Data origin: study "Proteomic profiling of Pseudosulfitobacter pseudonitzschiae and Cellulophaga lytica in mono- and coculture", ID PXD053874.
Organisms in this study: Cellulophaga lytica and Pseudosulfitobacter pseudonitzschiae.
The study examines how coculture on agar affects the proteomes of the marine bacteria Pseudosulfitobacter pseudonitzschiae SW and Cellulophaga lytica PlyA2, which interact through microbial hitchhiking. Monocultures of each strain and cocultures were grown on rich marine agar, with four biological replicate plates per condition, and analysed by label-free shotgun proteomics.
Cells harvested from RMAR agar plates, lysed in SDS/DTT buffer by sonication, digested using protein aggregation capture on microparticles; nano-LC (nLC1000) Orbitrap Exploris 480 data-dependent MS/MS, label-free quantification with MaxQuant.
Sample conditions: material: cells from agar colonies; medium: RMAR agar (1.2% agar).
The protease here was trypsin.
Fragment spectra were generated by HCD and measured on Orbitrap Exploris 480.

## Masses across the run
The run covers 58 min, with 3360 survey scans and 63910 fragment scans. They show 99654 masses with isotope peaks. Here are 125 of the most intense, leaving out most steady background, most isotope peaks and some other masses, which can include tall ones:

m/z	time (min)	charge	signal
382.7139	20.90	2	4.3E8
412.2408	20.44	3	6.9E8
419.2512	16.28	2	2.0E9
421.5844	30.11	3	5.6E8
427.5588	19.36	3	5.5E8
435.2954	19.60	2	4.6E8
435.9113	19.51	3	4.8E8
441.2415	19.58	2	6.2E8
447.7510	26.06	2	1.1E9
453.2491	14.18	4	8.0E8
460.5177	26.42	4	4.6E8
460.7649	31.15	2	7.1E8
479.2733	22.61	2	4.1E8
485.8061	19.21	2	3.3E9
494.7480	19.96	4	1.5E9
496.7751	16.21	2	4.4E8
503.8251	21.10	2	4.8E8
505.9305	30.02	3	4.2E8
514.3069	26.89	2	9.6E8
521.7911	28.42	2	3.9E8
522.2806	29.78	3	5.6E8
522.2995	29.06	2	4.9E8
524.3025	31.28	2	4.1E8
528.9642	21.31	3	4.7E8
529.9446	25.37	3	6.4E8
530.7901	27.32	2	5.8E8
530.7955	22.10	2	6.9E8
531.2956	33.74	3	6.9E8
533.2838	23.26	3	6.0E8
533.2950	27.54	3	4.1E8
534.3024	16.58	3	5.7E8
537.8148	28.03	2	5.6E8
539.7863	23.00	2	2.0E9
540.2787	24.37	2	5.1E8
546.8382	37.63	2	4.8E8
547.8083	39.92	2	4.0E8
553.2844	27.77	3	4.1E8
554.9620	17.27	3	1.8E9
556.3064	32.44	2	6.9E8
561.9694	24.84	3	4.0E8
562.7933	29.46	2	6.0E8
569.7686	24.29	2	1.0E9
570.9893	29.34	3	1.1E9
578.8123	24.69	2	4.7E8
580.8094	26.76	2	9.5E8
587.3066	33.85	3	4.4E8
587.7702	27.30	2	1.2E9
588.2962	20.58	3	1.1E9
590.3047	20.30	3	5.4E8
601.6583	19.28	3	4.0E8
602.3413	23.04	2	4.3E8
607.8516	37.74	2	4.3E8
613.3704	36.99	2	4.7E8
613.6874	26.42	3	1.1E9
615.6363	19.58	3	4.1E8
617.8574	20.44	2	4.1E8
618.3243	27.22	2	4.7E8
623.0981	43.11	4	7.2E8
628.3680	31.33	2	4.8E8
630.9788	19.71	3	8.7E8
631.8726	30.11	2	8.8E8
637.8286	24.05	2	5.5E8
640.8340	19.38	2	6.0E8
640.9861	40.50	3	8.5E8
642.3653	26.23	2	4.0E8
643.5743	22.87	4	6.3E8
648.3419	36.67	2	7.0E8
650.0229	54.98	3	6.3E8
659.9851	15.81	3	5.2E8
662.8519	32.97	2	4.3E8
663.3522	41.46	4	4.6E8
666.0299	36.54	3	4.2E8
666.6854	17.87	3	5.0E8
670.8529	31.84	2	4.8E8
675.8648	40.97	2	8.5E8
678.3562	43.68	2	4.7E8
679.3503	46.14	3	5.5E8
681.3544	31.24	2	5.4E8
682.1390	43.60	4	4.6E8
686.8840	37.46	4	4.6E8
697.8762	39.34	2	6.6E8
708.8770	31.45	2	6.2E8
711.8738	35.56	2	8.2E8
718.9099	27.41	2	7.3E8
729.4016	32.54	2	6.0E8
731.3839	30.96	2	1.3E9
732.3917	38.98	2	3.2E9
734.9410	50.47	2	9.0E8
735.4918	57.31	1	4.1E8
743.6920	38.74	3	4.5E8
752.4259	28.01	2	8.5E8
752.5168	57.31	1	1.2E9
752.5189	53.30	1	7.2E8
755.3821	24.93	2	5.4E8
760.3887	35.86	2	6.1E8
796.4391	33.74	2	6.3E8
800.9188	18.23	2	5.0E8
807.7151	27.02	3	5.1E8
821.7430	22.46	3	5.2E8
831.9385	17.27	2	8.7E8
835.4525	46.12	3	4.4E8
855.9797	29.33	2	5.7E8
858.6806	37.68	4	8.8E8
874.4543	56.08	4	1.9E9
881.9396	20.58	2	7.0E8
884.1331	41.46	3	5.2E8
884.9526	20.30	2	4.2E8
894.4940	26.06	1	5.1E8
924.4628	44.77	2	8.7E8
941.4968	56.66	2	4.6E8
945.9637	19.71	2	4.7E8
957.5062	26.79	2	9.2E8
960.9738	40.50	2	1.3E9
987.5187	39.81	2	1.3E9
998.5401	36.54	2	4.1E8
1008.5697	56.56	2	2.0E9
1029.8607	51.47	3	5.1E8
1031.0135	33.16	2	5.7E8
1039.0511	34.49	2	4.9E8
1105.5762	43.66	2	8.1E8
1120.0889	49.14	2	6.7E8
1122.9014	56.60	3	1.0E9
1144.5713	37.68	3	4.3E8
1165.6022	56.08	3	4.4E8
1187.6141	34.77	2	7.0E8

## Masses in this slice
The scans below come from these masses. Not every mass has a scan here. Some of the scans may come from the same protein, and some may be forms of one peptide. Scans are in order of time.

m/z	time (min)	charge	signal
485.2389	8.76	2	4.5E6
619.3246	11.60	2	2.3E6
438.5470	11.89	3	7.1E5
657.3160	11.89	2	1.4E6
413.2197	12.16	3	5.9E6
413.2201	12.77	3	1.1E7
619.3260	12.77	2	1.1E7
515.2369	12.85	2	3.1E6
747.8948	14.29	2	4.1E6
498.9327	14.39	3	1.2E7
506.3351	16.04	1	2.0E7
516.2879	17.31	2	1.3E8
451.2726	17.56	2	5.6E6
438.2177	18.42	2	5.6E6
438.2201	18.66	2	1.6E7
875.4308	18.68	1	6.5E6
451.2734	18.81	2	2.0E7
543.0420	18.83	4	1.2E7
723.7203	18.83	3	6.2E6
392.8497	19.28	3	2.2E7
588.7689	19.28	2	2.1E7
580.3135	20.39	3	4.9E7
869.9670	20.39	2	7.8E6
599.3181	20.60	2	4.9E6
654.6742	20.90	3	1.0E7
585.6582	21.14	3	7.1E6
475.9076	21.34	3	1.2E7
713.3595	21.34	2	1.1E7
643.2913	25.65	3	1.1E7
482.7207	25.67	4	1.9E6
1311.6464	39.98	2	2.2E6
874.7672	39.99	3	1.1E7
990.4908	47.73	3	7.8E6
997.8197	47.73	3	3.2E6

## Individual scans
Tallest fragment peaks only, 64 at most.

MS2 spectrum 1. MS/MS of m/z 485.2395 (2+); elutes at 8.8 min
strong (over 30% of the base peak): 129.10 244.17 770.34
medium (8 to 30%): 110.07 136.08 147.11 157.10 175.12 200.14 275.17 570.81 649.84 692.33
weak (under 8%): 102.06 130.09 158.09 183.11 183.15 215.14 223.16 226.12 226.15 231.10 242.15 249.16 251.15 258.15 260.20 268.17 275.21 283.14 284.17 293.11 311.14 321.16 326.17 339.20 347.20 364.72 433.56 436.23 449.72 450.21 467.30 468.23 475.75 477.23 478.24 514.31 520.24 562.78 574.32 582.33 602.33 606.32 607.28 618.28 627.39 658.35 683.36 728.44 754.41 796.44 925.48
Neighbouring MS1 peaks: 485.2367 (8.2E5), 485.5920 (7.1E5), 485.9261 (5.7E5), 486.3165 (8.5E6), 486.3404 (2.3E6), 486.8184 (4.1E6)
Peak identities: 147.11: y1; 347.20: y3; 478.24: y4; 607.28: y5; 770.34: y6; 449.72: y7^2; 200.14: b2; 129.10: y1-H2O; 130.09: y1-NH3; 258.15: y2-H2O; 183.11: b2-NH3; 102.06: imm. E; 136.08: imm. Y
Candidates: {"AKYEMAEK": "99%"}
Protein: Outer membrane assembly lipoprotein YfiO (Celly_3293, F0RF93)

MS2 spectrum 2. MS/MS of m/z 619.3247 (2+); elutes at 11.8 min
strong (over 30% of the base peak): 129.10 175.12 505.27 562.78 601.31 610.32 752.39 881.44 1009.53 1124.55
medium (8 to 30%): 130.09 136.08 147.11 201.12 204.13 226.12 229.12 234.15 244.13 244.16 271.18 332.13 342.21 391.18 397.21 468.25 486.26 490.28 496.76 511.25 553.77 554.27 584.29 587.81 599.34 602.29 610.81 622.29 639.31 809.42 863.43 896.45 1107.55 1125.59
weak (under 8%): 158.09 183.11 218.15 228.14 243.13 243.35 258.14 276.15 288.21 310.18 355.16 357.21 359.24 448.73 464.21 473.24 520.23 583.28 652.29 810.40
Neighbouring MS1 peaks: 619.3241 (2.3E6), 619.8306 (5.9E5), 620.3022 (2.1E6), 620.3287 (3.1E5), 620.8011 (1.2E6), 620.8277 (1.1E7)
Peak identities: 147.11: y1; 234.15: y2; 397.21: y3; 511.25: y4; 639.31: y5; 752.39: y6; 881.44: y7; 1009.53: y8; 505.27: y8^2; 1124.55: y9; 562.78: y9^2; 229.12: b2; 357.21: b3; 486.26: b4; 599.34: b5; 129.10: y1-H2O; 130.09: y1-NH3; 622.29: y5-NH3; 863.43: y7-H2O; 496.76: y8-NH3^2; 1107.55: y9-NH3; 553.77: y9-H2O^2; 554.27: y9-NH3^2; 468.25: b4-H2O; 201.12: a2; 610.32: precursor-H2O^2; 610.81: precursor-NH3^2; 243.13: internal-EL; 244.13: internal-DK; 258.14: internal-KE; 136.08: imm. Y
Candidates: {"IDKELQNYSK": "99%"}
Protein: Outer membrane assembly lipoprotein YfiO (Celly_3293, F0RF93)

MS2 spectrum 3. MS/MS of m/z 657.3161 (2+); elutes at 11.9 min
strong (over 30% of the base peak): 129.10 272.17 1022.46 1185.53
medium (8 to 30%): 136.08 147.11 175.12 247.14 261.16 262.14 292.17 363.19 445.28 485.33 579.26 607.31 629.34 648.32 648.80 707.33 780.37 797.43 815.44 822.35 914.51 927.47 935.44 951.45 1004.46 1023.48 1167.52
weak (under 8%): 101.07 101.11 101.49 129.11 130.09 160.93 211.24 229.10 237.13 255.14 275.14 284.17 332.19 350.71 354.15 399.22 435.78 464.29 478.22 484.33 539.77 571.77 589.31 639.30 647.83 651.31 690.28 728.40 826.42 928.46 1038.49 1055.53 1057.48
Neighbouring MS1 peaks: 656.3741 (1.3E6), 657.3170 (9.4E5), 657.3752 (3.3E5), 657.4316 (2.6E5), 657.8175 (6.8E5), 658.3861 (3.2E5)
Peak identities: 147.11: y1; 262.14: y2; 363.19: y3; 478.22: y4; 579.26: y5; 707.33: y6; 822.35: y7; 935.44: y8; 1022.46: y9; 1185.53: y10; 292.17: b2; 607.31: b5; 951.45: b8; 1167.52: b10; 129.10: y1-H2O; 130.09: y1-NH3; 1004.46: y9-H2O; 275.14: b2-NH3; 589.31: b5-H2O; 101.11: a1; 648.32: precursor-H2O^2; 648.80: precursor-NH3^2; 101.07: imm. Q; 136.08: imm. Y
Candidates: {"KYSLDQTDTDK": "99%"}
Protein: Outer membrane assembly lipoprotein YfiO (Celly_3293, F0RF93)

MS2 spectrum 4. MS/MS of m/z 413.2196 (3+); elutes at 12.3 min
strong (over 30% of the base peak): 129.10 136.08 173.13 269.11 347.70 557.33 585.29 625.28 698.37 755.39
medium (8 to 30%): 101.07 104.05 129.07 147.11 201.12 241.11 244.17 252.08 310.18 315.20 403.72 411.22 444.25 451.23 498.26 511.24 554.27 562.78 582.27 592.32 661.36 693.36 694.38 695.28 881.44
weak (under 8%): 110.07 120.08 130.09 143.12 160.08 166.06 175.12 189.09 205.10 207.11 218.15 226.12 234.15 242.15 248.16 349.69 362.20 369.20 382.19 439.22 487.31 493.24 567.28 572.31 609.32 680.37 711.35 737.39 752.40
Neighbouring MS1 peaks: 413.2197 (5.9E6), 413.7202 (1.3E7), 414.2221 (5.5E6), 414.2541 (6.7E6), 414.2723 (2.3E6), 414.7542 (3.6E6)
Same neutral mass as scan 2, in a different charge state. Recurring here: scan 2's y1, y2, y6, y7 and y9^2.
Peak identities: 147.11: y1; 234.15: y2; 752.40: y6; 881.44: y7; 562.78: y9^2; 129.10: y1-H2O; 130.09: y1-NH3; 493.24: y4-H2O; 554.27: y9-NH3^2; 201.12: a2; 101.07: imm. Q; 136.08: imm. Y
Candidates: {"IDKELQNYSK": "90%"}
Protein: Outer membrane assembly lipoprotein YfiO (Celly_3293, F0RF93)
Probable second peptide in the scan: AGLSSTYK (2+, m/z 413.72): 129.07: b2; 242.15: b3; 310.18: y2; 411.22: y3; 498.26: y4; 585.29: y5; 698.37: y6; 755.39: y7

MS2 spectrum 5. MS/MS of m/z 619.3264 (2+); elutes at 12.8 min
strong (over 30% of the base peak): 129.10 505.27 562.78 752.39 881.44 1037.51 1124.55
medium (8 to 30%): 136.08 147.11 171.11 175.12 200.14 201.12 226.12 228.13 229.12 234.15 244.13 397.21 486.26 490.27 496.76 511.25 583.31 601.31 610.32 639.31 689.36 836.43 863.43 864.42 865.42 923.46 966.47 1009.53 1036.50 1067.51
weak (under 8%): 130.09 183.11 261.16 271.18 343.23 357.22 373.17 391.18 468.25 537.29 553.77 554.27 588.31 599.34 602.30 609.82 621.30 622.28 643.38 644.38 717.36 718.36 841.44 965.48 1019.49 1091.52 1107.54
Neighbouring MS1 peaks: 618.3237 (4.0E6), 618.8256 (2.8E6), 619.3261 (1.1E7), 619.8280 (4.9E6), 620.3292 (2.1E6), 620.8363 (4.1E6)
Same neutral mass as scan 4, in a different charge state and at about the same time. The peaks in common include scan 4's y1, y2, y6, y7 and y9^2.
Peak identities: 147.11: y1; 234.15: y2; 397.21: y3; 511.25: y4; 639.31: y5; 752.39: y6; 881.44: y7; 1009.53: y8; 505.27: y8^2; 1124.55: y9; 562.78: y9^2; 229.12: b2; 357.22: b3; 486.26: b4; 599.34: b5; 841.44: b7; 129.10: y1-H2O; 130.09: y1-NH3; 621.30: y5-H2O; 622.28: y5-NH3; 863.43: y7-H2O; 496.76: y8-NH3^2; 1107.54: y9-NH3; 553.77: y9-H2O^2; 554.27: y9-NH3^2; 468.25: b4-H2O; 201.12: a2; 610.32: precursor-H2O^2; 244.13: internal-DK; 373.17: internal-DKE; 136.08: imm. Y
Candidates: {"IDKELQNYSK": "99%"}
Protein: Outer membrane assembly lipoprotein YfiO (Celly_3293, F0RF93)
Probable second peptide in the scan: AKATFEEVQGR (2+, m/z 618.32): 175.12: y1; 200.14: b2; 271.18: b3; 588.31: y5; 717.36: y6; 864.42: y7; 1036.50: y9

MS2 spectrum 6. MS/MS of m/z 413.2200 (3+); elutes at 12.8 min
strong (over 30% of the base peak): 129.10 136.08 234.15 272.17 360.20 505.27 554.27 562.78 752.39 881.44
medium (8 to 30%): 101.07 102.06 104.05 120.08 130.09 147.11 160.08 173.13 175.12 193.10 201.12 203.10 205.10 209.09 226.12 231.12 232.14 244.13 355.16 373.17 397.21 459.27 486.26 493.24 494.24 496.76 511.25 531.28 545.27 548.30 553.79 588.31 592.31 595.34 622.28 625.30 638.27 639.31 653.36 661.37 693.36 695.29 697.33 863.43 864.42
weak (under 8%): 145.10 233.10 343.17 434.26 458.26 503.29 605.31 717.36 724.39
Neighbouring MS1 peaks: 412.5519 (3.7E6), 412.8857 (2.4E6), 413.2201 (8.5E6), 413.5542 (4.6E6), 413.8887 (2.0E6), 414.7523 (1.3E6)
The same neutral mass as scan 5, at another charge and at about the same time. Shared peaks include that scan's y2, y3, y4, y5, y6, y7, y8^2 and y9^2.
Peak identities: 147.11: y1; 234.15: y2; 397.21: y3; 511.25: y4; 639.31: y5; 752.39: y6; 881.44: y7; 505.27: y8^2; 562.78: y9^2; 486.26: b4; 129.10: y1-H2O; 130.09: y1-NH3; 493.24: y4-H2O; 622.28: y5-NH3; 863.43: y7-H2O; 496.76: y8-NH3^2; 554.27: y9-NH3^2; 201.12: a2; 458.26: a4; 244.13: internal-DK; 355.16: internal-DKE-H2O; 373.17: internal-DKE; 101.07: imm. Q; 102.06: imm. E; 136.08: imm. Y
Candidates: {"IDKELQNYSK": "99%"}
Protein: Outer membrane assembly lipoprotein YfiO (Celly_3293, F0RF93)
Probable second peptide in the scan: AKATFEEVQGR (3+, m/z 412.55): 175.12: y1; 232.14: y2; 360.20: y3; 459.27: y4; 588.31: y5; 717.36: y6; 864.42: y7

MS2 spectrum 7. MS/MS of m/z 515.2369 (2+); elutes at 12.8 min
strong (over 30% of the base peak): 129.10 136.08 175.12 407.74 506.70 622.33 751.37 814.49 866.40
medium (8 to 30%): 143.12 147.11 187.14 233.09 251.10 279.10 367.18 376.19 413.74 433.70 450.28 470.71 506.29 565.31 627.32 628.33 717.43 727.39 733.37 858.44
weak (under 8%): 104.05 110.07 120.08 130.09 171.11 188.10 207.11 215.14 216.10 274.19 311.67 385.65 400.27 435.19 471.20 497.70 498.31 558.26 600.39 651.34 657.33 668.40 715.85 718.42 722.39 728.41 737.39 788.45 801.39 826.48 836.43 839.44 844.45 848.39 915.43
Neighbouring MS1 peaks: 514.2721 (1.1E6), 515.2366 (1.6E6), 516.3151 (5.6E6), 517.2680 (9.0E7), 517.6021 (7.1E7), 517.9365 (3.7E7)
Peak identities: 175.12: y1; 450.28: y3; 565.31: y4; 622.33: y5; 311.67: y5^2; 751.37: y6; 376.19: y6^2; 866.40: y7; 433.70: y7^2; 279.10: b2; 733.37: y6-H2O; 367.18: y6-H2O^2; 848.39: y7-H2O; 251.10: a2; 120.08: imm. F; 136.08: imm. Y
Candidates: {"YDEGDFKR": "99%"}
Protein: Outer membrane assembly lipoprotein YfiO (Celly_3293, F0RF93)

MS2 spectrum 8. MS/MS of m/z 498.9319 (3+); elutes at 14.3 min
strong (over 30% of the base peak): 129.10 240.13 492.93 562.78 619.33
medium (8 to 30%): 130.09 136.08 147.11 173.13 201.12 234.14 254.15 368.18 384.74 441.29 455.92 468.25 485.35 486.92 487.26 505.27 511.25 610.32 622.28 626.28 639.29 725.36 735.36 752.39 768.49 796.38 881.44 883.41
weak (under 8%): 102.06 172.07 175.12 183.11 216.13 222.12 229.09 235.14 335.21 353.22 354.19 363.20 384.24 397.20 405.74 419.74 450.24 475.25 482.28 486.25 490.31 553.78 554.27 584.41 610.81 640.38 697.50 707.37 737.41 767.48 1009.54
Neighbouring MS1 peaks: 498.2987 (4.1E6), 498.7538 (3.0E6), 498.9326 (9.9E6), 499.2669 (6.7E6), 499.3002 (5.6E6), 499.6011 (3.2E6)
Against scan 5, this peptide measures about 257.14 Da heavier. Recurring here: scan 5's y1, y2, y3, y4, y6, y7, y8^2 and y9^2. Moved by the same mass: scan 5's b2 to 486.25 (b4 here).
Peak identities: 147.11: y1; 234.14: y2; 397.20: y3; 511.25: y4; 752.39: y6; 881.44: y7; 505.27: y8^2; 562.78: y9^2; 619.33: y10^2; 455.92: y11^3; 486.25: b4; 129.10: y1-H2O; 130.09: y1-NH3; 216.13: y2-H2O; 622.28: y5-NH3; 553.78: y9-H2O^2; 554.27: y9-NH3^2; 610.32: y10-H2O^2; 610.81: y10-NH3^2; 240.13: b2-H2O; 468.25: b4-H2O; 363.20: b6-H2O^2; 419.74: b7-H2O^2; 102.06: a1; 492.93: precursor-H2O^3; 136.08: imm. Y
Candidates: {"EKIDKELQNYSK": "99%"}
Protein: Outer membrane assembly lipoprotein YfiO (Celly_3293, F0RF93)
Probable second peptide in the scan: NGGALVPLKK (2+, m/z 498.82): 172.07: b2; 229.09: b3; 485.35: y4; 584.41: y5; 697.50: y6

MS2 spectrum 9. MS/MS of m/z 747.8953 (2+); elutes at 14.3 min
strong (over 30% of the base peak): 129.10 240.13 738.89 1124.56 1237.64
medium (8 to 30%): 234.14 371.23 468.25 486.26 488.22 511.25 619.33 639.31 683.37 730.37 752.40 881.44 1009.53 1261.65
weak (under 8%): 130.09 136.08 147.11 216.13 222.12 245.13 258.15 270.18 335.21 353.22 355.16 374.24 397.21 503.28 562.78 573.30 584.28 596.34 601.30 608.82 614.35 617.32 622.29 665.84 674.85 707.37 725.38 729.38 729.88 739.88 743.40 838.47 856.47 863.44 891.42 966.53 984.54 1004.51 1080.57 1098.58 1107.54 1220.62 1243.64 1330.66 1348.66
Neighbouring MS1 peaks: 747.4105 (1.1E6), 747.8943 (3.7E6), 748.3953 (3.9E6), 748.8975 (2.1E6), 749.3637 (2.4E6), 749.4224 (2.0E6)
Same neutral mass as scan 8, in a different charge state and at about the same time. Shared peaks include scan 8's y1, y2, y3, y4, y6, y7, y9^2 and y10^2.
Peak identities: 147.11: y1; 234.14: y2; 397.21: y3; 511.25: y4; 639.31: y5; 752.40: y6; 881.44: y7; 1009.53: y8; 1124.56: y9; 562.78: y9^2; 1237.64: y10; 619.33: y10^2; 683.37: y11^2; 258.15: b2; 371.23: b3; 486.26: b4; 614.35: b5; 743.40: b6; 856.47: b7; 984.54: b8; 1098.58: b9; 1261.65: b10; 1348.66: b11; 129.10: y1-H2O; 130.09: y1-NH3; 216.13: y2-H2O; 863.44: y7-H2O; 1107.54: y9-NH3; 1220.62: y10-NH3; 240.13: b2-H2O; 353.22: b3-H2O; 468.25: b4-H2O; 596.34: b5-H2O; 725.38: b6-H2O; 838.47: b7-H2O; 966.53: b8-H2O; 1080.57: b9-H2O; 1243.64: b10-H2O; 1330.66: b11-H2O; 665.84: b11-H2O^2; 738.89: precursor-H2O^2; 136.08: imm. Y
Candidates: {"EKIDKELQNYSK": "99%"}
Protein: Outer membrane assembly lipoprotein YfiO (Celly_3293, F0RF93)

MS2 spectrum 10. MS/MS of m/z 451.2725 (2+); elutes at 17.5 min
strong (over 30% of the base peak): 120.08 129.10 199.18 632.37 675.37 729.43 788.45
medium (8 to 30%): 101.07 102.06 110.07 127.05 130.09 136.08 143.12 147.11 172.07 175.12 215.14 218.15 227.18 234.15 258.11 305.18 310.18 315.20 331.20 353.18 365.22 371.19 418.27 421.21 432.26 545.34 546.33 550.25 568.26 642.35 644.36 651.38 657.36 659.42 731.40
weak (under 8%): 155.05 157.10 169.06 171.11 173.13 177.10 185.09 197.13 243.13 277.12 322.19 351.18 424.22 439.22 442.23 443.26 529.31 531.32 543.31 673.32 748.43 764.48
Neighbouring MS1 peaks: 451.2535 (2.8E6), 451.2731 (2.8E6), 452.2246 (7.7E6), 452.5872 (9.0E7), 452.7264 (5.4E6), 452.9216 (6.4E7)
Peak identities: 147.11: y1; 234.15: y2; 305.18: y3; 418.27: y4; 546.33: y5; 675.37: y6; 788.45: y7; 227.18: b2; 129.10: y1-H2O; 130.09: y1-NH3; 657.36: y6-H2O; 199.18: a2; 353.18: internal-LEQ-H2O; 371.19: internal-LEQ; 442.23: internal-EQIA; 101.07: imm. Q; 102.06: imm. E
Candidates: {"LLEQIASK": "70%", "ILEQIASK": "25%"}
Mass alone cannot separate the I and L versions.
Protein: Outer membrane assembly lipoprotein YfiO (Celly_3293, F0RF93)

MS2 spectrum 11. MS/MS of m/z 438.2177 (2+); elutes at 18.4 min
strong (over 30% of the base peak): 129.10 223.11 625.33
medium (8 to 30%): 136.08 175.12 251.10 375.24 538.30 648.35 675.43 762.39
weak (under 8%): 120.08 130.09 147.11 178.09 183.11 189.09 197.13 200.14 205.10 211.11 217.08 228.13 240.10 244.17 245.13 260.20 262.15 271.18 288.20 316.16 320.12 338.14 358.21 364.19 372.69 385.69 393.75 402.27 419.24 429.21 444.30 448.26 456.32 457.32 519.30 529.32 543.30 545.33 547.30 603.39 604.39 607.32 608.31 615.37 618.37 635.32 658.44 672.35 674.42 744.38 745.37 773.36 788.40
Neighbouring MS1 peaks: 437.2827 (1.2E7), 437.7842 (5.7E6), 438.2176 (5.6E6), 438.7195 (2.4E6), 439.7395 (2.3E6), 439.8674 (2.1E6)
Peak identities: 175.12: y1; 262.15: y2; 375.24: y3; 538.30: y4; 625.33: y5; 788.40: y6; 251.10: b2; 338.14: b3; 245.13: y2-NH3; 358.21: y3-NH3; 607.32: y5-H2O; 385.69: y6-H2O^2; 320.12: b3-H2O; 223.11: a2; 429.21: precursor-H2O^2; 364.19: internal-SYL; 136.08: imm. Y
Candidates: {"SYSYLSR": "99%"}
Protein: Outer membrane assembly lipoprotein YfiO (Celly_3293, F0RF93)
Probable second peptide in the scan: AKAFPVLK (2+, m/z 437.28): 147.11: y1; 200.14: b2; 260.20: y2; 271.18: b3; 456.32: y4; 603.39: y5; 674.42: y6

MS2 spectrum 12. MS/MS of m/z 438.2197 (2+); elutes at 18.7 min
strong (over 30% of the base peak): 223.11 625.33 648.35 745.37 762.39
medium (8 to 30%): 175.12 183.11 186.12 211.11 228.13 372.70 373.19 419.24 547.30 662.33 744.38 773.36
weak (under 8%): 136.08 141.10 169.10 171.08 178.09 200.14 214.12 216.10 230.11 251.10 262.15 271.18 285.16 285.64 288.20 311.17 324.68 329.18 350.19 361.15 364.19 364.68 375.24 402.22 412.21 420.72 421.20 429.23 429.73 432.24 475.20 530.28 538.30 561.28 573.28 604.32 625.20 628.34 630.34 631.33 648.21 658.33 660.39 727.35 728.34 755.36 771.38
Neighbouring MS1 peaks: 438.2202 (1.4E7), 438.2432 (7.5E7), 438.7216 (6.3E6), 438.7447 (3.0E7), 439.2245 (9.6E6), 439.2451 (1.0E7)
The same precursor as scan 11 and at about the same time. Recurring here: that scan's b2, y1, y2, y3, y4 and y5.
Peak identities: 175.12: y1; 262.15: y2; 375.24: y3; 538.30: y4; 625.33: y5; 251.10: b2; 223.11: a2; 136.08: imm. Y
Candidates: {"SYSYLSR": "99%"}
Protein: Outer membrane assembly lipoprotein YfiO (Celly_3293, F0RF93)
Probable second peptide in the scan: INTQMLR (2+, m/z 438.24): 228.13: b2; 288.20: y2; 329.18: b3; 419.24: y3; 547.30: y4; 648.35: y5; 762.39: y6

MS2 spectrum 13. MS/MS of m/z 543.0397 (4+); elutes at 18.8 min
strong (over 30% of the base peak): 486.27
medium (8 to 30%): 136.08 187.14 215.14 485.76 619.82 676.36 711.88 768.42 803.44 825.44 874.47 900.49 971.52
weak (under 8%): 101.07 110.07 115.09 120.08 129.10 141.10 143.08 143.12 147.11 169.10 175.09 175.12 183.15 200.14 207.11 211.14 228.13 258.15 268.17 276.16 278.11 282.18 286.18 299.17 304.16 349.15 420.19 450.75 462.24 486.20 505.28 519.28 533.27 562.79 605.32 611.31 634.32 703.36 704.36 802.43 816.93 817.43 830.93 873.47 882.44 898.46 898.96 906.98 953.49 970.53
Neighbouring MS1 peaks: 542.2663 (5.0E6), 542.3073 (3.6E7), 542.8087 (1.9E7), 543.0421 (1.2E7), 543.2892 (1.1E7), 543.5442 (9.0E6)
Peak identities: 175.12: y1; 304.16: y2; 803.44: y6; 900.49: y7; 450.75: y7^2; 519.28: y8^2; 562.79: y9^2; 619.82: y10^2; 676.36: y11^2; 711.88: y12^2; 768.42: y13^2; 825.44: y14^2; 906.98: y15^2; 215.14: b2; 286.18: b3; 634.32: b6; 611.31: y10-NH3^2; 703.36: y12-NH3^2; 816.93: y14-NH3^2; 898.46: y15-NH3^2; 268.17: b3-H2O; 187.14: a2; 115.09: internal-AA-CO; 143.08: internal-AA; 200.14: internal-NL-CO; 228.13: internal-NL; 258.15: internal-KE; 278.11: internal-YN; 299.17: internal-NLA; 349.15: internal-AYN; 420.19: internal-AAYN; 462.24: internal-AYNL; 110.07: imm. H; 136.08: imm. Y; 817.43: y14-NH3^2+i; 898.96: y15-NH3^2+i
Candidates: {"TLAAYNLAINSHPNKKEER": "99%"}
Protein: Outer membrane assembly lipoprotein YfiO (Celly_3293, F0RF93)
Probable second peptide in the scan: IPAVQEAVEK (2+, m/z 542.31): 147.11: y1; 211.14: b2; 276.16: y2; 282.18: b3; 802.43: y7; 873.47: y8; 970.53: y9

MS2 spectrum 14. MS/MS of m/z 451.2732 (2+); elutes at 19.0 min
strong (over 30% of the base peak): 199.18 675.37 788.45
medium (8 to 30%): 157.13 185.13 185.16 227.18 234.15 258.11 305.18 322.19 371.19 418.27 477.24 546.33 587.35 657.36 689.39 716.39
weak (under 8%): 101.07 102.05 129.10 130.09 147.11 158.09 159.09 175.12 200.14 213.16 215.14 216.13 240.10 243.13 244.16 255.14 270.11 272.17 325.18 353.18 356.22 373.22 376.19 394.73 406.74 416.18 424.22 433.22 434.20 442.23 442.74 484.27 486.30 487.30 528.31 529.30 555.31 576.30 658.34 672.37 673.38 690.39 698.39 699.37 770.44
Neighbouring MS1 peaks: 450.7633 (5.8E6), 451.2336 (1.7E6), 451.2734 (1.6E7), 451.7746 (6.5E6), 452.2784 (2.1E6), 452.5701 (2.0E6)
Peak identities: 147.11: y1; 234.15: y2; 305.18: y3; 418.27: y4; 546.33: y5; 675.37: y6; 788.45: y7; 394.73: y7^2; 227.18: b2; 356.22: b3; 484.27: b4; 129.10: y1-H2O; 130.09: y1-NH3; 216.13: y2-H2O; 528.31: y5-H2O; 529.30: y5-NH3; 657.36: y6-H2O; 658.34: y6-NH3; 770.44: y7-H2O; 199.18: a2; 215.14: internal-LE-CO; 240.10: internal-EQ-H2O; 243.13: internal-LE; 258.11: internal-EQ; 353.18: internal-LEQ-H2O; 371.19: internal-LEQ; 442.23: internal-EQIA; 101.07: imm. Q; 102.05: imm. E
Candidates: {"LLEQIASK": "70%", "ILEQIASK": "25%"}
Mass alone cannot separate the I and L versions.
Protein: Outer membrane assembly lipoprotein YfiO (Celly_3293, F0RF93)
Probable second peptide in the scan: ALETLTPR (2+, m/z 450.76): 175.12: y1; 185.13: b2; 272.17: y2; 373.22: y3; 486.30: y4; 587.35: y5; 716.39: y6

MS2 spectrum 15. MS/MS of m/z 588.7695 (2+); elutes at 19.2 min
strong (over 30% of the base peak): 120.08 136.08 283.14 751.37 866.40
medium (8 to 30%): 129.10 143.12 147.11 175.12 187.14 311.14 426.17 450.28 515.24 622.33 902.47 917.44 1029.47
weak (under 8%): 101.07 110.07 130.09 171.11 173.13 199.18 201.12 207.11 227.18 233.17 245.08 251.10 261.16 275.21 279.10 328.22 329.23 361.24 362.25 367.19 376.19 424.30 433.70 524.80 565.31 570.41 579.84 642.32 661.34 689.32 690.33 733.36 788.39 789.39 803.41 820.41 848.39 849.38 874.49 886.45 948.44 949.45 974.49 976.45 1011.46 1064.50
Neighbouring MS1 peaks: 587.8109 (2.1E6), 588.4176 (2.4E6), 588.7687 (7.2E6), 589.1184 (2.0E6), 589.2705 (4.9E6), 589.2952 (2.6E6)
Compared with scan 7, the neutral mass is about 147.07 Da heavier. Shared peaks include that scan's y1, y3, y4, y5, y6, y6^2, y7 and y7^2. Moved by the same mass: scan 7's b2 to 426.17 (b3 here).
Peak identities: 175.12: y1; 450.28: y3; 565.31: y4; 622.33: y5; 751.37: y6; 376.19: y6^2; 866.40: y7; 433.70: y7^2; 1029.47: y8; 515.24: y8^2; 311.14: b2; 426.17: b3; 733.36: y6-H2O; 367.19: y6-H2O^2; 848.39: y7-H2O; 849.38: y7-NH3; 1011.46: y8-H2O; 283.14: a2; 245.08: internal-DE; 251.10: internal-YD-CO; 279.10: internal-YD; 120.08: imm. F; 136.08: imm. Y
Candidates: {"FYDEGDFKR": "99%"}
Protein: Outer membrane assembly lipoprotein YfiO (Celly_3293, F0RF93)

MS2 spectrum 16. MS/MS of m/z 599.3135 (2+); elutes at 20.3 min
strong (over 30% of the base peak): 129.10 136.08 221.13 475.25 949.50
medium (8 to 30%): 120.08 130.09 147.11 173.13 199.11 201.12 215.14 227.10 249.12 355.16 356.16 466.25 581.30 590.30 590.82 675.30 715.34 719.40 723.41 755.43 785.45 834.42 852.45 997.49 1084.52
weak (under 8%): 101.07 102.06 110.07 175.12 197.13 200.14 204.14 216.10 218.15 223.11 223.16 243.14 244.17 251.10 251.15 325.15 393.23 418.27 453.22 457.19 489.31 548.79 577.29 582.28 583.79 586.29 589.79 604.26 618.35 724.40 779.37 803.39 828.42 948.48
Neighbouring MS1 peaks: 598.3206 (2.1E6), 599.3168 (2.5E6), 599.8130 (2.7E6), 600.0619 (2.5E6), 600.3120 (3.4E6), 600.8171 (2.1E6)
Peak identities: 147.11: y1; 723.41: y6; 852.45: y7; 949.50: y8; 475.25: y8^2; 548.79: y9^2; 249.12: b2; 129.10: y1-H2O; 130.09: y1-NH3; 466.25: y8-H2O^2; 221.13: a2; 590.30: precursor-H2O^2; 199.11: internal-PE-CO; 200.14: internal-AK; 227.10: internal-PE; 604.26: internal-PETEF; 675.30: internal-PETEFA; 102.06: imm. E; 120.08: imm. F
Candidates: {"TFPETEFAKK": "95%", "TFPETEFKAK": "5%"}
Two adjacent residues could be the other way round.
Protein: Outer membrane assembly lipoprotein YfiO (Celly_3293, F0RF93)

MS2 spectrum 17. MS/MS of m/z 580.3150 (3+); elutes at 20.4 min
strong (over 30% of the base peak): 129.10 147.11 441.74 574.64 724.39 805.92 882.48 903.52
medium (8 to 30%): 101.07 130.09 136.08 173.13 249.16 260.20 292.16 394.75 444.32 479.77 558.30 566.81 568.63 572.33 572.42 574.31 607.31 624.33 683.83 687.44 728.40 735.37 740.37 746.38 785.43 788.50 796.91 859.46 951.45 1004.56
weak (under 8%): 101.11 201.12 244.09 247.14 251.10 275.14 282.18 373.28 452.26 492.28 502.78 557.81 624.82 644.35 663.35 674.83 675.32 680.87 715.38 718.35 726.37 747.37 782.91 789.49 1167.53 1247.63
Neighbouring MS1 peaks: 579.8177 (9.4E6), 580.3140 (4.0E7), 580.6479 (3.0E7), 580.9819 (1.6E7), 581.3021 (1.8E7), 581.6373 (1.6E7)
Against scan 3, this peptide measures about 425.31 Da heavier. Shared peaks include scan 3's b2, b5, b8, b10 and y1. Shifted by that mass: scan 3's y2 to 687.44 (y6 here), y3 to 788.50 (y7 here), y4 to 903.52 (y8 here), y5 to 1004.56 (y9 here), y7 to 1247.63 (y11 here).
Peak identities: 147.11: y1; 260.20: y2; 373.28: y3; 444.32: y4; 572.42: y5; 687.44: y6; 788.50: y7; 394.75: y7^2; 903.52: y8; 452.26: y8^2; 1004.56: y9; 502.78: y9^2; 566.81: y10^2; 1247.63: y11; 624.33: y11^2; 680.87: y12^2; 724.39: y13^2; 805.92: y14^2; 292.16: b2; 492.28: b4; 607.31: b5; 735.37: b6; 951.45: b8; 1167.53: b10; 683.83: b12^2; 740.37: b13^2; 796.91: b14^2; 129.10: y1-H2O; 130.09: y1-NH3; 557.81: y10-H2O^2; 558.30: y10-NH3^2; 715.38: y13-H2O^2; 275.14: b2-NH3; 718.35: b6-NH3; 674.83: b12-H2O^2; 675.32: b12-NH3^2; 101.11: a1; 574.31: precursor-H2O^3; 574.64: precursor-NH3^3; 173.13: internal-SL-CO; 201.12: internal-SL; 244.09: internal-DQ; 251.10: internal-YS; 101.07: imm. Q; 136.08: imm. Y
Candidates: {"KYSLDQTDTDKALLK": "99%"}
Protein: Outer membrane assembly lipoprotein YfiO (Celly_3293, F0RF93)

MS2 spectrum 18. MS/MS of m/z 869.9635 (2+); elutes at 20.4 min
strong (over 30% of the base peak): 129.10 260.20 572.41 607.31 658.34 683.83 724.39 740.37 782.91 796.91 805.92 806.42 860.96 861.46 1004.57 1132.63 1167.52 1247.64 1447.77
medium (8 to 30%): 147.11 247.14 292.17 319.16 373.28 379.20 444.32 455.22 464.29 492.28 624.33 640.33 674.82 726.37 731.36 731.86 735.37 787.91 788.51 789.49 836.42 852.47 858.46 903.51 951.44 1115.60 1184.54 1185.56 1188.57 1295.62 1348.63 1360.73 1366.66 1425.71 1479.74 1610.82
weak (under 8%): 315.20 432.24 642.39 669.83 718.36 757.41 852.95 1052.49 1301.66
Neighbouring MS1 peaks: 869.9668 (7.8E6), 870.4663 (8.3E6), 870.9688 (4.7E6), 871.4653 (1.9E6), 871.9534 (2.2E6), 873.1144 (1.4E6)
Same neutral mass as scan 17, at another charge and at about the same time. Recurring here: scan 17's y4, y5, y8, y9, y11, y11^2, y13^2 and y14^2.
Peak identities: 147.11: y1; 260.20: y2; 373.28: y3; 444.32: y4; 572.41: y5; 903.51: y8; 1004.57: y9; 1132.63: y10; 1247.64: y11; 624.33: y11^2; 1360.73: y12; 1447.77: y13; 724.39: y13^2; 1610.82: y14; 805.92: y14^2; 292.17: b2; 379.20: b3; 492.28: b4; 607.31: b5; 735.37: b6; 836.42: b7; 951.44: b8; 1052.49: b9; 1167.52: b10; 1295.62: b11; 1366.66: b12; 683.83: b12^2; 1479.74: b13; 740.37: b13^2; 796.91: b14^2; 129.10: y1-H2O; 1115.60: y10-NH3; 1348.63: b12-H2O; 674.82: b12-H2O^2; 731.36: b13-H2O^2; 731.86: b13-NH3^2; 787.91: b14-H2O^2; 464.29: a4; 860.96: precursor-H2O^2; 861.46: precursor-NH3^2; 806.42: y14^2+i
Candidates: {"KYSLDQTDTDKALLK": "99%"}
Protein: Outer membrane assembly lipoprotein YfiO (Celly_3293, F0RF93)

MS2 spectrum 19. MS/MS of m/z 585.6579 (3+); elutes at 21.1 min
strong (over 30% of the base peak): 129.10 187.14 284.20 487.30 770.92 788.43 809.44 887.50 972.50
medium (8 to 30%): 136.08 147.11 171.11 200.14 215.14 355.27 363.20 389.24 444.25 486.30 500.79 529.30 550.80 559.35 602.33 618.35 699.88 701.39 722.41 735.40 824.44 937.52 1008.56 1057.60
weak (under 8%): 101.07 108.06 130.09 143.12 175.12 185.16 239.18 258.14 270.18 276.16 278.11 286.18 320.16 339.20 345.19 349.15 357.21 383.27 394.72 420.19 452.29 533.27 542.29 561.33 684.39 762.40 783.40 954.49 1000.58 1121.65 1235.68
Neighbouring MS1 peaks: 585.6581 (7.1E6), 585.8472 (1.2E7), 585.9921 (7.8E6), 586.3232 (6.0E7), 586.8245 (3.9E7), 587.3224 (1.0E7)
Relative to scan 13, the neutral mass is about 414.18 Da lighter. Shared peaks include that scan's b2 and b3. Shifted by that mass, divided by the ion's charge: scan 13's y7 to 486.30 (y4 here), y13^2 to 561.33 (y10^2 here), y14^2 to 618.35 (y11^2 here), y15^2 to 699.88 (y12^2 here).
Peak identities: 147.11: y1; 486.30: y4; 824.44: y7; 937.52: y8; 1008.56: y9; 1121.65: y10; 561.33: y10^2; 1235.68: y11; 618.35: y11^2; 699.88: y12^2; 735.40: y13^2; 770.92: y14^2; 215.14: b2; 286.18: b3; 357.21: b4; 129.10: y1-H2O; 130.09: y1-NH3; 762.40: y14-NH3^2; 339.20: b4-H2O; 187.14: a2; 349.15: internal-AYN; 420.19: internal-AAYN; 136.08: imm. Y
Candidates: {"TLAAYNLAINSHPNKK": "99%"}
Protein: Outer membrane assembly lipoprotein YfiO (Celly_3293, F0RF93)
Probable second peptide in the scan: AKYSYGILEK (2+, m/z 586.32): 200.14: b2; 276.16: y2; 363.20: b3; 389.24: y3; 722.41: y6; 783.40: b7; 809.44: y7; 972.50: y8

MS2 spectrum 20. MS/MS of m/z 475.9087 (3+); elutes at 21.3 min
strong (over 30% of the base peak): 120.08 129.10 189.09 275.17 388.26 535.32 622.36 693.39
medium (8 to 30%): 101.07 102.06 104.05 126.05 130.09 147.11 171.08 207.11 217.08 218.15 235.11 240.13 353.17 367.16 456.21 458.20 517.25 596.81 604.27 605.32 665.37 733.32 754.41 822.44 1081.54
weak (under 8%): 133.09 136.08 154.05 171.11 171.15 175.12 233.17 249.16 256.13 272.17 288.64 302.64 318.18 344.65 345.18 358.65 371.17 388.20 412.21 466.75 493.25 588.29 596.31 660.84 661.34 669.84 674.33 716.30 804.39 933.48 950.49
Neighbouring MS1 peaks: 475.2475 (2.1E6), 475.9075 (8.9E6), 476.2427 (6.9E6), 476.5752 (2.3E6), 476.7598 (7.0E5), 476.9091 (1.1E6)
Peak identities: 147.11: y1; 218.15: y2; 275.17: y3; 388.26: y4; 535.32: y5; 622.36: y6; 693.39: y7; 822.44: y8; 950.49: y9; 1081.54: y10; 605.32: y11^2; 669.84: y12^2; 217.08: b2; 345.18: b3; 302.64: b5^2; 733.32: b6; 367.16: b6^2; 129.10: y1-H2O; 130.09: y1-NH3; 933.48: y9-NH3; 466.75: y9-H2O^2; 596.31: y11-H2O^2; 596.81: y11-NH3^2; 660.84: y12-H2O^2; 458.20: b4-H2O; 716.30: b6-NH3; 358.65: b6-NH3^2; 189.09: a2; 171.11: internal-LG; 207.11: internal-SF-CO; 235.11: internal-SF; 318.18: internal-FLG; 388.20: internal-KMQ; 517.25: internal-EKMQ; 101.07: imm. Q; 102.06: imm. E; 104.05: imm. M; 120.08: imm. F; 661.34: y12-H2O^2+i
Candidates: {"SEKMQEASFLGAK": "99%"}
Protein: Outer membrane assembly lipoprotein YfiO (Celly_3293, F0RF93)

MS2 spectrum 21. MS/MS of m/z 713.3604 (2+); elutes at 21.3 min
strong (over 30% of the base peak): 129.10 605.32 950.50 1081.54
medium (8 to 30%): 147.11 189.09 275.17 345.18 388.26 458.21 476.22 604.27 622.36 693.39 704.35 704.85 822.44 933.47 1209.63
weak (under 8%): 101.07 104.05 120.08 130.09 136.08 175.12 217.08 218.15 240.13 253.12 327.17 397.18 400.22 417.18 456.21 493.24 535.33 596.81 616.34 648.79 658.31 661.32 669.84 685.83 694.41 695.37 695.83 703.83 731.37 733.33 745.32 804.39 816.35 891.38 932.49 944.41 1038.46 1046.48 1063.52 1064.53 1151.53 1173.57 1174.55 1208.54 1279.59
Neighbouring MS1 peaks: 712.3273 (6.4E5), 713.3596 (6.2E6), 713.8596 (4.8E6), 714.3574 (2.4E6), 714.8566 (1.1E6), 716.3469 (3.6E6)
Same neutral mass as scan 20, at another charge and at about the same time. Recurring here: that scan's y5, y6, y7, y8, y9, y10, y11^2 and y12^2.
Peak identities: 147.11: y1; 218.15: y2; 275.17: y3; 388.26: y4; 535.33: y5; 622.36: y6; 693.39: y7; 822.44: y8; 950.50: y9; 1081.54: y10; 1209.63: y11; 605.32: y11^2; 669.84: y12^2; 217.08: b2; 345.18: b3; 476.22: b4; 604.27: b5; 733.33: b6; 891.38: b8; 1038.46: b9; 1279.59: b12; 129.10: y1-H2O; 130.09: y1-NH3; 932.49: y9-H2O; 933.47: y9-NH3; 1063.52: y10-H2O; 596.81: y11-NH3^2; 661.32: y12-NH3^2; 327.17: b3-H2O; 458.21: b4-H2O; 189.09: a2; 704.35: precursor-H2O^2; 704.85: precursor-NH3^2; 101.07: imm. Q; 104.05: imm. M; 120.08: imm. F; 1064.53: y10-H2O+i
Candidates: {"SEKMQEASFLGAK": "99%"}
Protein: Outer membrane assembly lipoprotein YfiO (Celly_3293, F0RF93)

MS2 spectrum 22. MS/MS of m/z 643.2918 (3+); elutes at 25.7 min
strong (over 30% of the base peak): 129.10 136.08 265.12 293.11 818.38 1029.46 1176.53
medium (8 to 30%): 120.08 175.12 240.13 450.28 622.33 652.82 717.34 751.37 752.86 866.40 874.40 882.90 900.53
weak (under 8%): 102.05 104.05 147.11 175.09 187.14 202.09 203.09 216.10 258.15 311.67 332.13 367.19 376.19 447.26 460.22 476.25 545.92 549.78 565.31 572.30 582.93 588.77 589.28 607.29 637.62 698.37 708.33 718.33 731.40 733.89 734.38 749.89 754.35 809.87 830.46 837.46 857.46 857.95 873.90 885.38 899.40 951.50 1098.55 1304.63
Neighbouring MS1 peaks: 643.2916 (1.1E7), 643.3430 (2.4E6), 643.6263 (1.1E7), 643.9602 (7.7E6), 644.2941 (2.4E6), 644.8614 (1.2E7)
Relative to scan 15, the neutral mass is about 751.33 Da heavier. Shared peaks include scan 15's y1, y3, y4, y5, y6, y6^2, y7 and y8.
Peak identities: 175.12: y1; 450.28: y3; 565.31: y4; 622.33: y5; 311.67: y5^2; 751.37: y6; 376.19: y6^2; 866.40: y7; 1029.46: y8; 1176.53: y9; 588.77: y9^2; 1304.63: y10; 652.82: y10^2; 717.34: y11^2; 752.86: y12^2; 818.38: y13^2; 545.92: y13^3; 882.90: y14^2; 293.11: b2; 899.40: b7; 367.19: y6-H2O^2; 708.33: y11-H2O^2; 873.90: y14-H2O^2; 265.12: a2; 637.62: precursor-NH3^3; 175.09: internal-MA-CO; 203.09: internal-MA; 240.13: internal-EK-H2O; 258.15: internal-EK; 332.13: internal-EMA; 460.22: internal-MAEK; 476.25: internal-AEKF; 102.05: imm. E; 104.05: imm. M; 120.08: imm. F; 136.08: imm. Y; 589.28: y9^2+i; 874.40: y14-H2O^2+i
Candidates: {"YEMAEKFYDEGDFKR": "99%"}
Protein: Outer membrane assembly lipoprotein YfiO (Celly_3293, F0RF93)

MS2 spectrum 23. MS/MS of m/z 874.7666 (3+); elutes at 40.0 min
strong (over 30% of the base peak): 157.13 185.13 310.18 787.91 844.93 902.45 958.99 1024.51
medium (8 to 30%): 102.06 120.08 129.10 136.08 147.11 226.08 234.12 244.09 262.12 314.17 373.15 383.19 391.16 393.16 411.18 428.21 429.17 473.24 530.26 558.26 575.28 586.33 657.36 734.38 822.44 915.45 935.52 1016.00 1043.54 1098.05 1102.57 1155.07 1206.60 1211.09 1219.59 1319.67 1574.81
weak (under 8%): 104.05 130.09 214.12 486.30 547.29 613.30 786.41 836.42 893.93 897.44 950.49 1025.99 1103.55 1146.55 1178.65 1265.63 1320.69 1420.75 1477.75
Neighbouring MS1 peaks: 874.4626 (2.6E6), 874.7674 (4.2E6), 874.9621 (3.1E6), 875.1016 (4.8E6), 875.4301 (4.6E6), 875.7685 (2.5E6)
Peak identities: 147.11: y1; 310.18: y2; 473.24: y3; 586.33: y4; 657.36: y5; 786.41: y6; 915.45: y7; 1043.54: y8; 1206.60: y9; 1319.67: y10; 1420.75: y11; 1477.75: y12; 1574.81: y13; 787.91: y13^2; 844.93: y14^2; 902.45: y15^2; 958.99: y16^2; 1024.51: y17^2; 1098.05: y18^2; 1155.07: y19^2; 1219.59: y20^2; 185.13: b2; 314.17: b3; 428.21: b4; 575.28: b5; 129.10: y1-H2O; 130.09: y1-NH3; 897.44: y7-H2O; 836.42: y14-NH3^2; 893.93: y15-NH3^2; 950.49: y16-NH3^2; 1016.00: y17-NH3^2; 1146.55: y19-NH3^2; 1211.09: y20-NH3^2; 411.18: b4-NH3; 558.26: b5-NH3; 157.13: a2; 547.29: a5; 226.08: internal-EN-H2O; 234.12: internal-NF-CO; 244.09: internal-EN; 262.12: internal-NF; 373.15: internal-ENF-H2O; 391.16: internal-ENF; 393.16: internal-NFM; 102.06: imm. E; 104.05: imm. M; 120.08: imm. F; 136.08: imm. Y
Candidates: {"ALENFMLDNPGTIYKEEALYYK": "99%"}
Protein: Outer membrane assembly lipoprotein YfiO (Celly_3293, F0RF93)

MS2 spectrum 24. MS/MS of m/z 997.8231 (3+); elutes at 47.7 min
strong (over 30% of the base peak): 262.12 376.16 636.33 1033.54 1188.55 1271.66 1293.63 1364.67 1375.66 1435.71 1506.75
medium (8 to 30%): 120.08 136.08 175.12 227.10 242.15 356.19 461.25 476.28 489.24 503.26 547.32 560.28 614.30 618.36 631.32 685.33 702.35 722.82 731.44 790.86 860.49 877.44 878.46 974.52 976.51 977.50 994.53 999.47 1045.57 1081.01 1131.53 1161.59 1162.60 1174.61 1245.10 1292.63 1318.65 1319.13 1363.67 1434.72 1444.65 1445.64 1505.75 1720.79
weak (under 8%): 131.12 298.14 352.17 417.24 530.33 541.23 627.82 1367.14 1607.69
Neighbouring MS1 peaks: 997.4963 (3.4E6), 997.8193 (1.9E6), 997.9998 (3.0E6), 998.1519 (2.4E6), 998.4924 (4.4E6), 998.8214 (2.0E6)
Peak identities: 175.12: y1; 476.28: y4; 547.32: y5; 618.36: y6; 731.44: y7; 860.49: y8; 974.52: y9; 1045.57: y10; 1174.61: y11; 1271.66: y12; 636.33: y12^2; 999.47: y18^2; 1081.01: y19^2; 1131.53: y20^2; 1188.55: y21^2; 1245.10: y22^2; 1318.65: y23^2; 1375.66: y24^2; 242.15: b2; 356.19: b3; 503.26: b4; 1444.65: b12; 1607.69: b13; 1720.79: b14; 627.82: y12-NH3^2; 1367.14: y24-NH3^2; 227.10: internal-PE; 262.12: internal-NF; 298.14: internal-PEA; 489.24: internal-NFIN; 541.23: internal-PEANE; 120.08: imm. F; 136.08: imm. Y
Candidates: {"IQNFINTYPDSEYLPEANEIAASLTR + a sodium ion in place of a proton (+21.982 Da) (site open)": "90%"}
Protein: Outer membrane assembly lipoprotein YfiO (Celly_3293, F0RF93)

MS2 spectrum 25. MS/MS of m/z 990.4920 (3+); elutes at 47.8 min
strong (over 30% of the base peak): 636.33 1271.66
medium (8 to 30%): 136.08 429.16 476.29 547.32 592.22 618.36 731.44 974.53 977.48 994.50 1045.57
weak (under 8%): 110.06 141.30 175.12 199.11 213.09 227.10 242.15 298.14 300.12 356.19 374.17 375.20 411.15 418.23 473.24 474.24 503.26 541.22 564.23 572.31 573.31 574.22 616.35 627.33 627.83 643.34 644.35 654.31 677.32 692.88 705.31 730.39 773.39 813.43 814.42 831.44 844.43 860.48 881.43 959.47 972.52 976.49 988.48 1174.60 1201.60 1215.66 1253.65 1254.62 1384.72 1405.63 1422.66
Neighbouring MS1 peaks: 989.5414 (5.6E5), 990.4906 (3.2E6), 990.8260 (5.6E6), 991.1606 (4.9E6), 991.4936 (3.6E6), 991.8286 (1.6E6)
Relative to scan 24, the neutral mass is about 21.99 Da lighter. Shared peaks include scan 24's y6, y7, y8, y9, y10, y11, y12 and y12^2. Shifted by that mass, divided by the ion's charge: scan 24's b12 to 1422.66, y18^2 to 988.48.
Peak identities: 175.12: y1; 476.29: y4; 547.32: y5; 618.36: y6; 731.44: y7; 860.48: y8; 974.53: y9; 1045.57: y10; 1174.60: y11; 1271.66: y12; 636.33: y12^2; 692.88: y13^2; 988.48: y18^2; 242.15: b2; 356.19: b3; 503.26: b4; 616.35: b5; 730.39: b6; 831.44: b7; 994.50: b8; 1422.66: b12; 1253.65: y12-H2O; 1254.62: y12-NH3; 627.33: y12-H2O^2; 627.83: y12-NH3^2; 813.43: b7-H2O; 976.49: b8-H2O; 977.48: b8-NH3; 1405.63: b12-NH3; 199.11: internal-PE-CO; 213.09: internal-PD; 227.10: internal-PE; 298.14: internal-PEA; 300.12: internal-PDS; 375.20: internal-NFI; 429.16: internal-PDSE; 541.22: internal-PEANE; 592.22: internal-PDSEY; 654.31: internal-PEANEI; 705.31: internal-PDSEYL; 136.08: imm. Y
Candidates: {"IQNFINTYPDSEYLPEANEIAASLTR": "99%"}
Protein: Outer membrane assembly lipoprotein YfiO (Celly_3293, F0RF93)

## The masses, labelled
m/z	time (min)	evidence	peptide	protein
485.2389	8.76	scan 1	AKYEMAEK	Outer membrane assembly lipoprotein YfiO (F0RF93)
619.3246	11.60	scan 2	IDKELQNYSK	Outer membrane assembly lipoprotein YfiO (F0RF93)
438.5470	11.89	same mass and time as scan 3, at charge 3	KYSLDQTDTDK	Outer membrane assembly lipoprotein YfiO (F0RF93)
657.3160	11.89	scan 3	KYSLDQTDTDK	Outer membrane assembly lipoprotein YfiO (F0RF93)
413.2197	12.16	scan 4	IDKELQNYSK	Outer membrane assembly lipoprotein YfiO (F0RF93)
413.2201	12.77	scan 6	IDKELQNYSK	Outer membrane assembly lipoprotein YfiO (F0RF93)
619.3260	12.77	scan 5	IDKELQNYSK	Outer membrane assembly lipoprotein YfiO (F0RF93)
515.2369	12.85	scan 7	YDEGDFKR	Outer membrane assembly lipoprotein YfiO (F0RF93)
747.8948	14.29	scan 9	EKIDKELQNYSK	Outer membrane assembly lipoprotein YfiO (F0RF93)
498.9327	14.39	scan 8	EKIDKELQNYSK	Outer membrane assembly lipoprotein YfiO (F0RF93)
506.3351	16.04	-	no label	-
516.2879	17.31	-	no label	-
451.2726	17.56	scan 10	LLEQIASK (I or L uncertain)	Outer membrane assembly lipoprotein YfiO (F0RF93)
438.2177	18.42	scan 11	SYSYLSR	Outer membrane assembly lipoprotein YfiO (F0RF93)
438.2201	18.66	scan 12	SYSYLSR	Outer membrane assembly lipoprotein YfiO (F0RF93)
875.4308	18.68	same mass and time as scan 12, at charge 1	SYSYLSR	Outer membrane assembly lipoprotein YfiO (F0RF93)
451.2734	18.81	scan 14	LLEQIASK (I or L uncertain)	Outer membrane assembly lipoprotein YfiO (F0RF93)
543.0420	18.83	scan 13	TLAAYNLAINSHPNKKEER	Outer membrane assembly lipoprotein YfiO (F0RF93)
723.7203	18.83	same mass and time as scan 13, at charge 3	TLAAYNLAINSHPNKKEER	Outer membrane assembly lipoprotein YfiO (F0RF93)
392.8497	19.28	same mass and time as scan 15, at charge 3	FYDEGDFKR	Outer membrane assembly lipoprotein YfiO (F0RF93)
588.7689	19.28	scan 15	FYDEGDFKR	Outer membrane assembly lipoprotein YfiO (F0RF93)
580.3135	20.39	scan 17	KYSLDQTDTDKALLK	Outer membrane assembly lipoprotein YfiO (F0RF93)
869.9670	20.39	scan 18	KYSLDQTDTDKALLK	Outer membrane assembly lipoprotein YfiO (F0RF93)
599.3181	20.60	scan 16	TFPETEFAKK	Outer membrane assembly lipoprotein YfiO (F0RF93)
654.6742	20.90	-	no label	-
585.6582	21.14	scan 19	TLAAYNLAINSHPNKK	Outer membrane assembly lipoprotein YfiO (F0RF93)
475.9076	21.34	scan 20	SEKMQEASFLGAK	Outer membrane assembly lipoprotein YfiO (F0RF93)
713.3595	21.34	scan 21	SEKMQEASFLGAK	Outer membrane assembly lipoprotein YfiO (F0RF93)
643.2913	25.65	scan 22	YEMAEKFYDEGDFKR	Outer membrane assembly lipoprotein YfiO (F0RF93)
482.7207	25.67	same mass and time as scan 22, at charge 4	YEMAEKFYDEGDFKR	Outer membrane assembly lipoprotein YfiO (F0RF93)
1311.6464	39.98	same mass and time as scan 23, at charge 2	ALENFMLDNPGTIYKEEALYYK	Outer membrane assembly lipoprotein YfiO (F0RF93)
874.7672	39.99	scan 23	ALENFMLDNPGTIYKEEALYYK	Outer membrane assembly lipoprotein YfiO (F0RF93)
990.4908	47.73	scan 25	IQNFINTYPDSEYLPEANEIAASLTR	Outer membrane assembly lipoprotein YfiO (F0RF93)
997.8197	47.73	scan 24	IQNFINTYPDSEYLPEANEIAASLTR with a sodium ion in place of a proton (+21.982 Da) (unlocalised)	Outer membrane assembly lipoprotein YfiO (F0RF93)

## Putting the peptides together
- Scans 1, 2, 3, 4, 5, 6, 7, 8, 9, 10, 11, 12, 13, 14, 15, 16, 17, 18, 19, 20, 21, 22, 23, 24 and 25: 16 peptides of Outer membrane assembly lipoprotein YfiO (Celly_3293, F0RF93). These scans cover residues 31-47, 51-58, 99-159, 190-230, 244-253 and 259-270 of its 270 residues.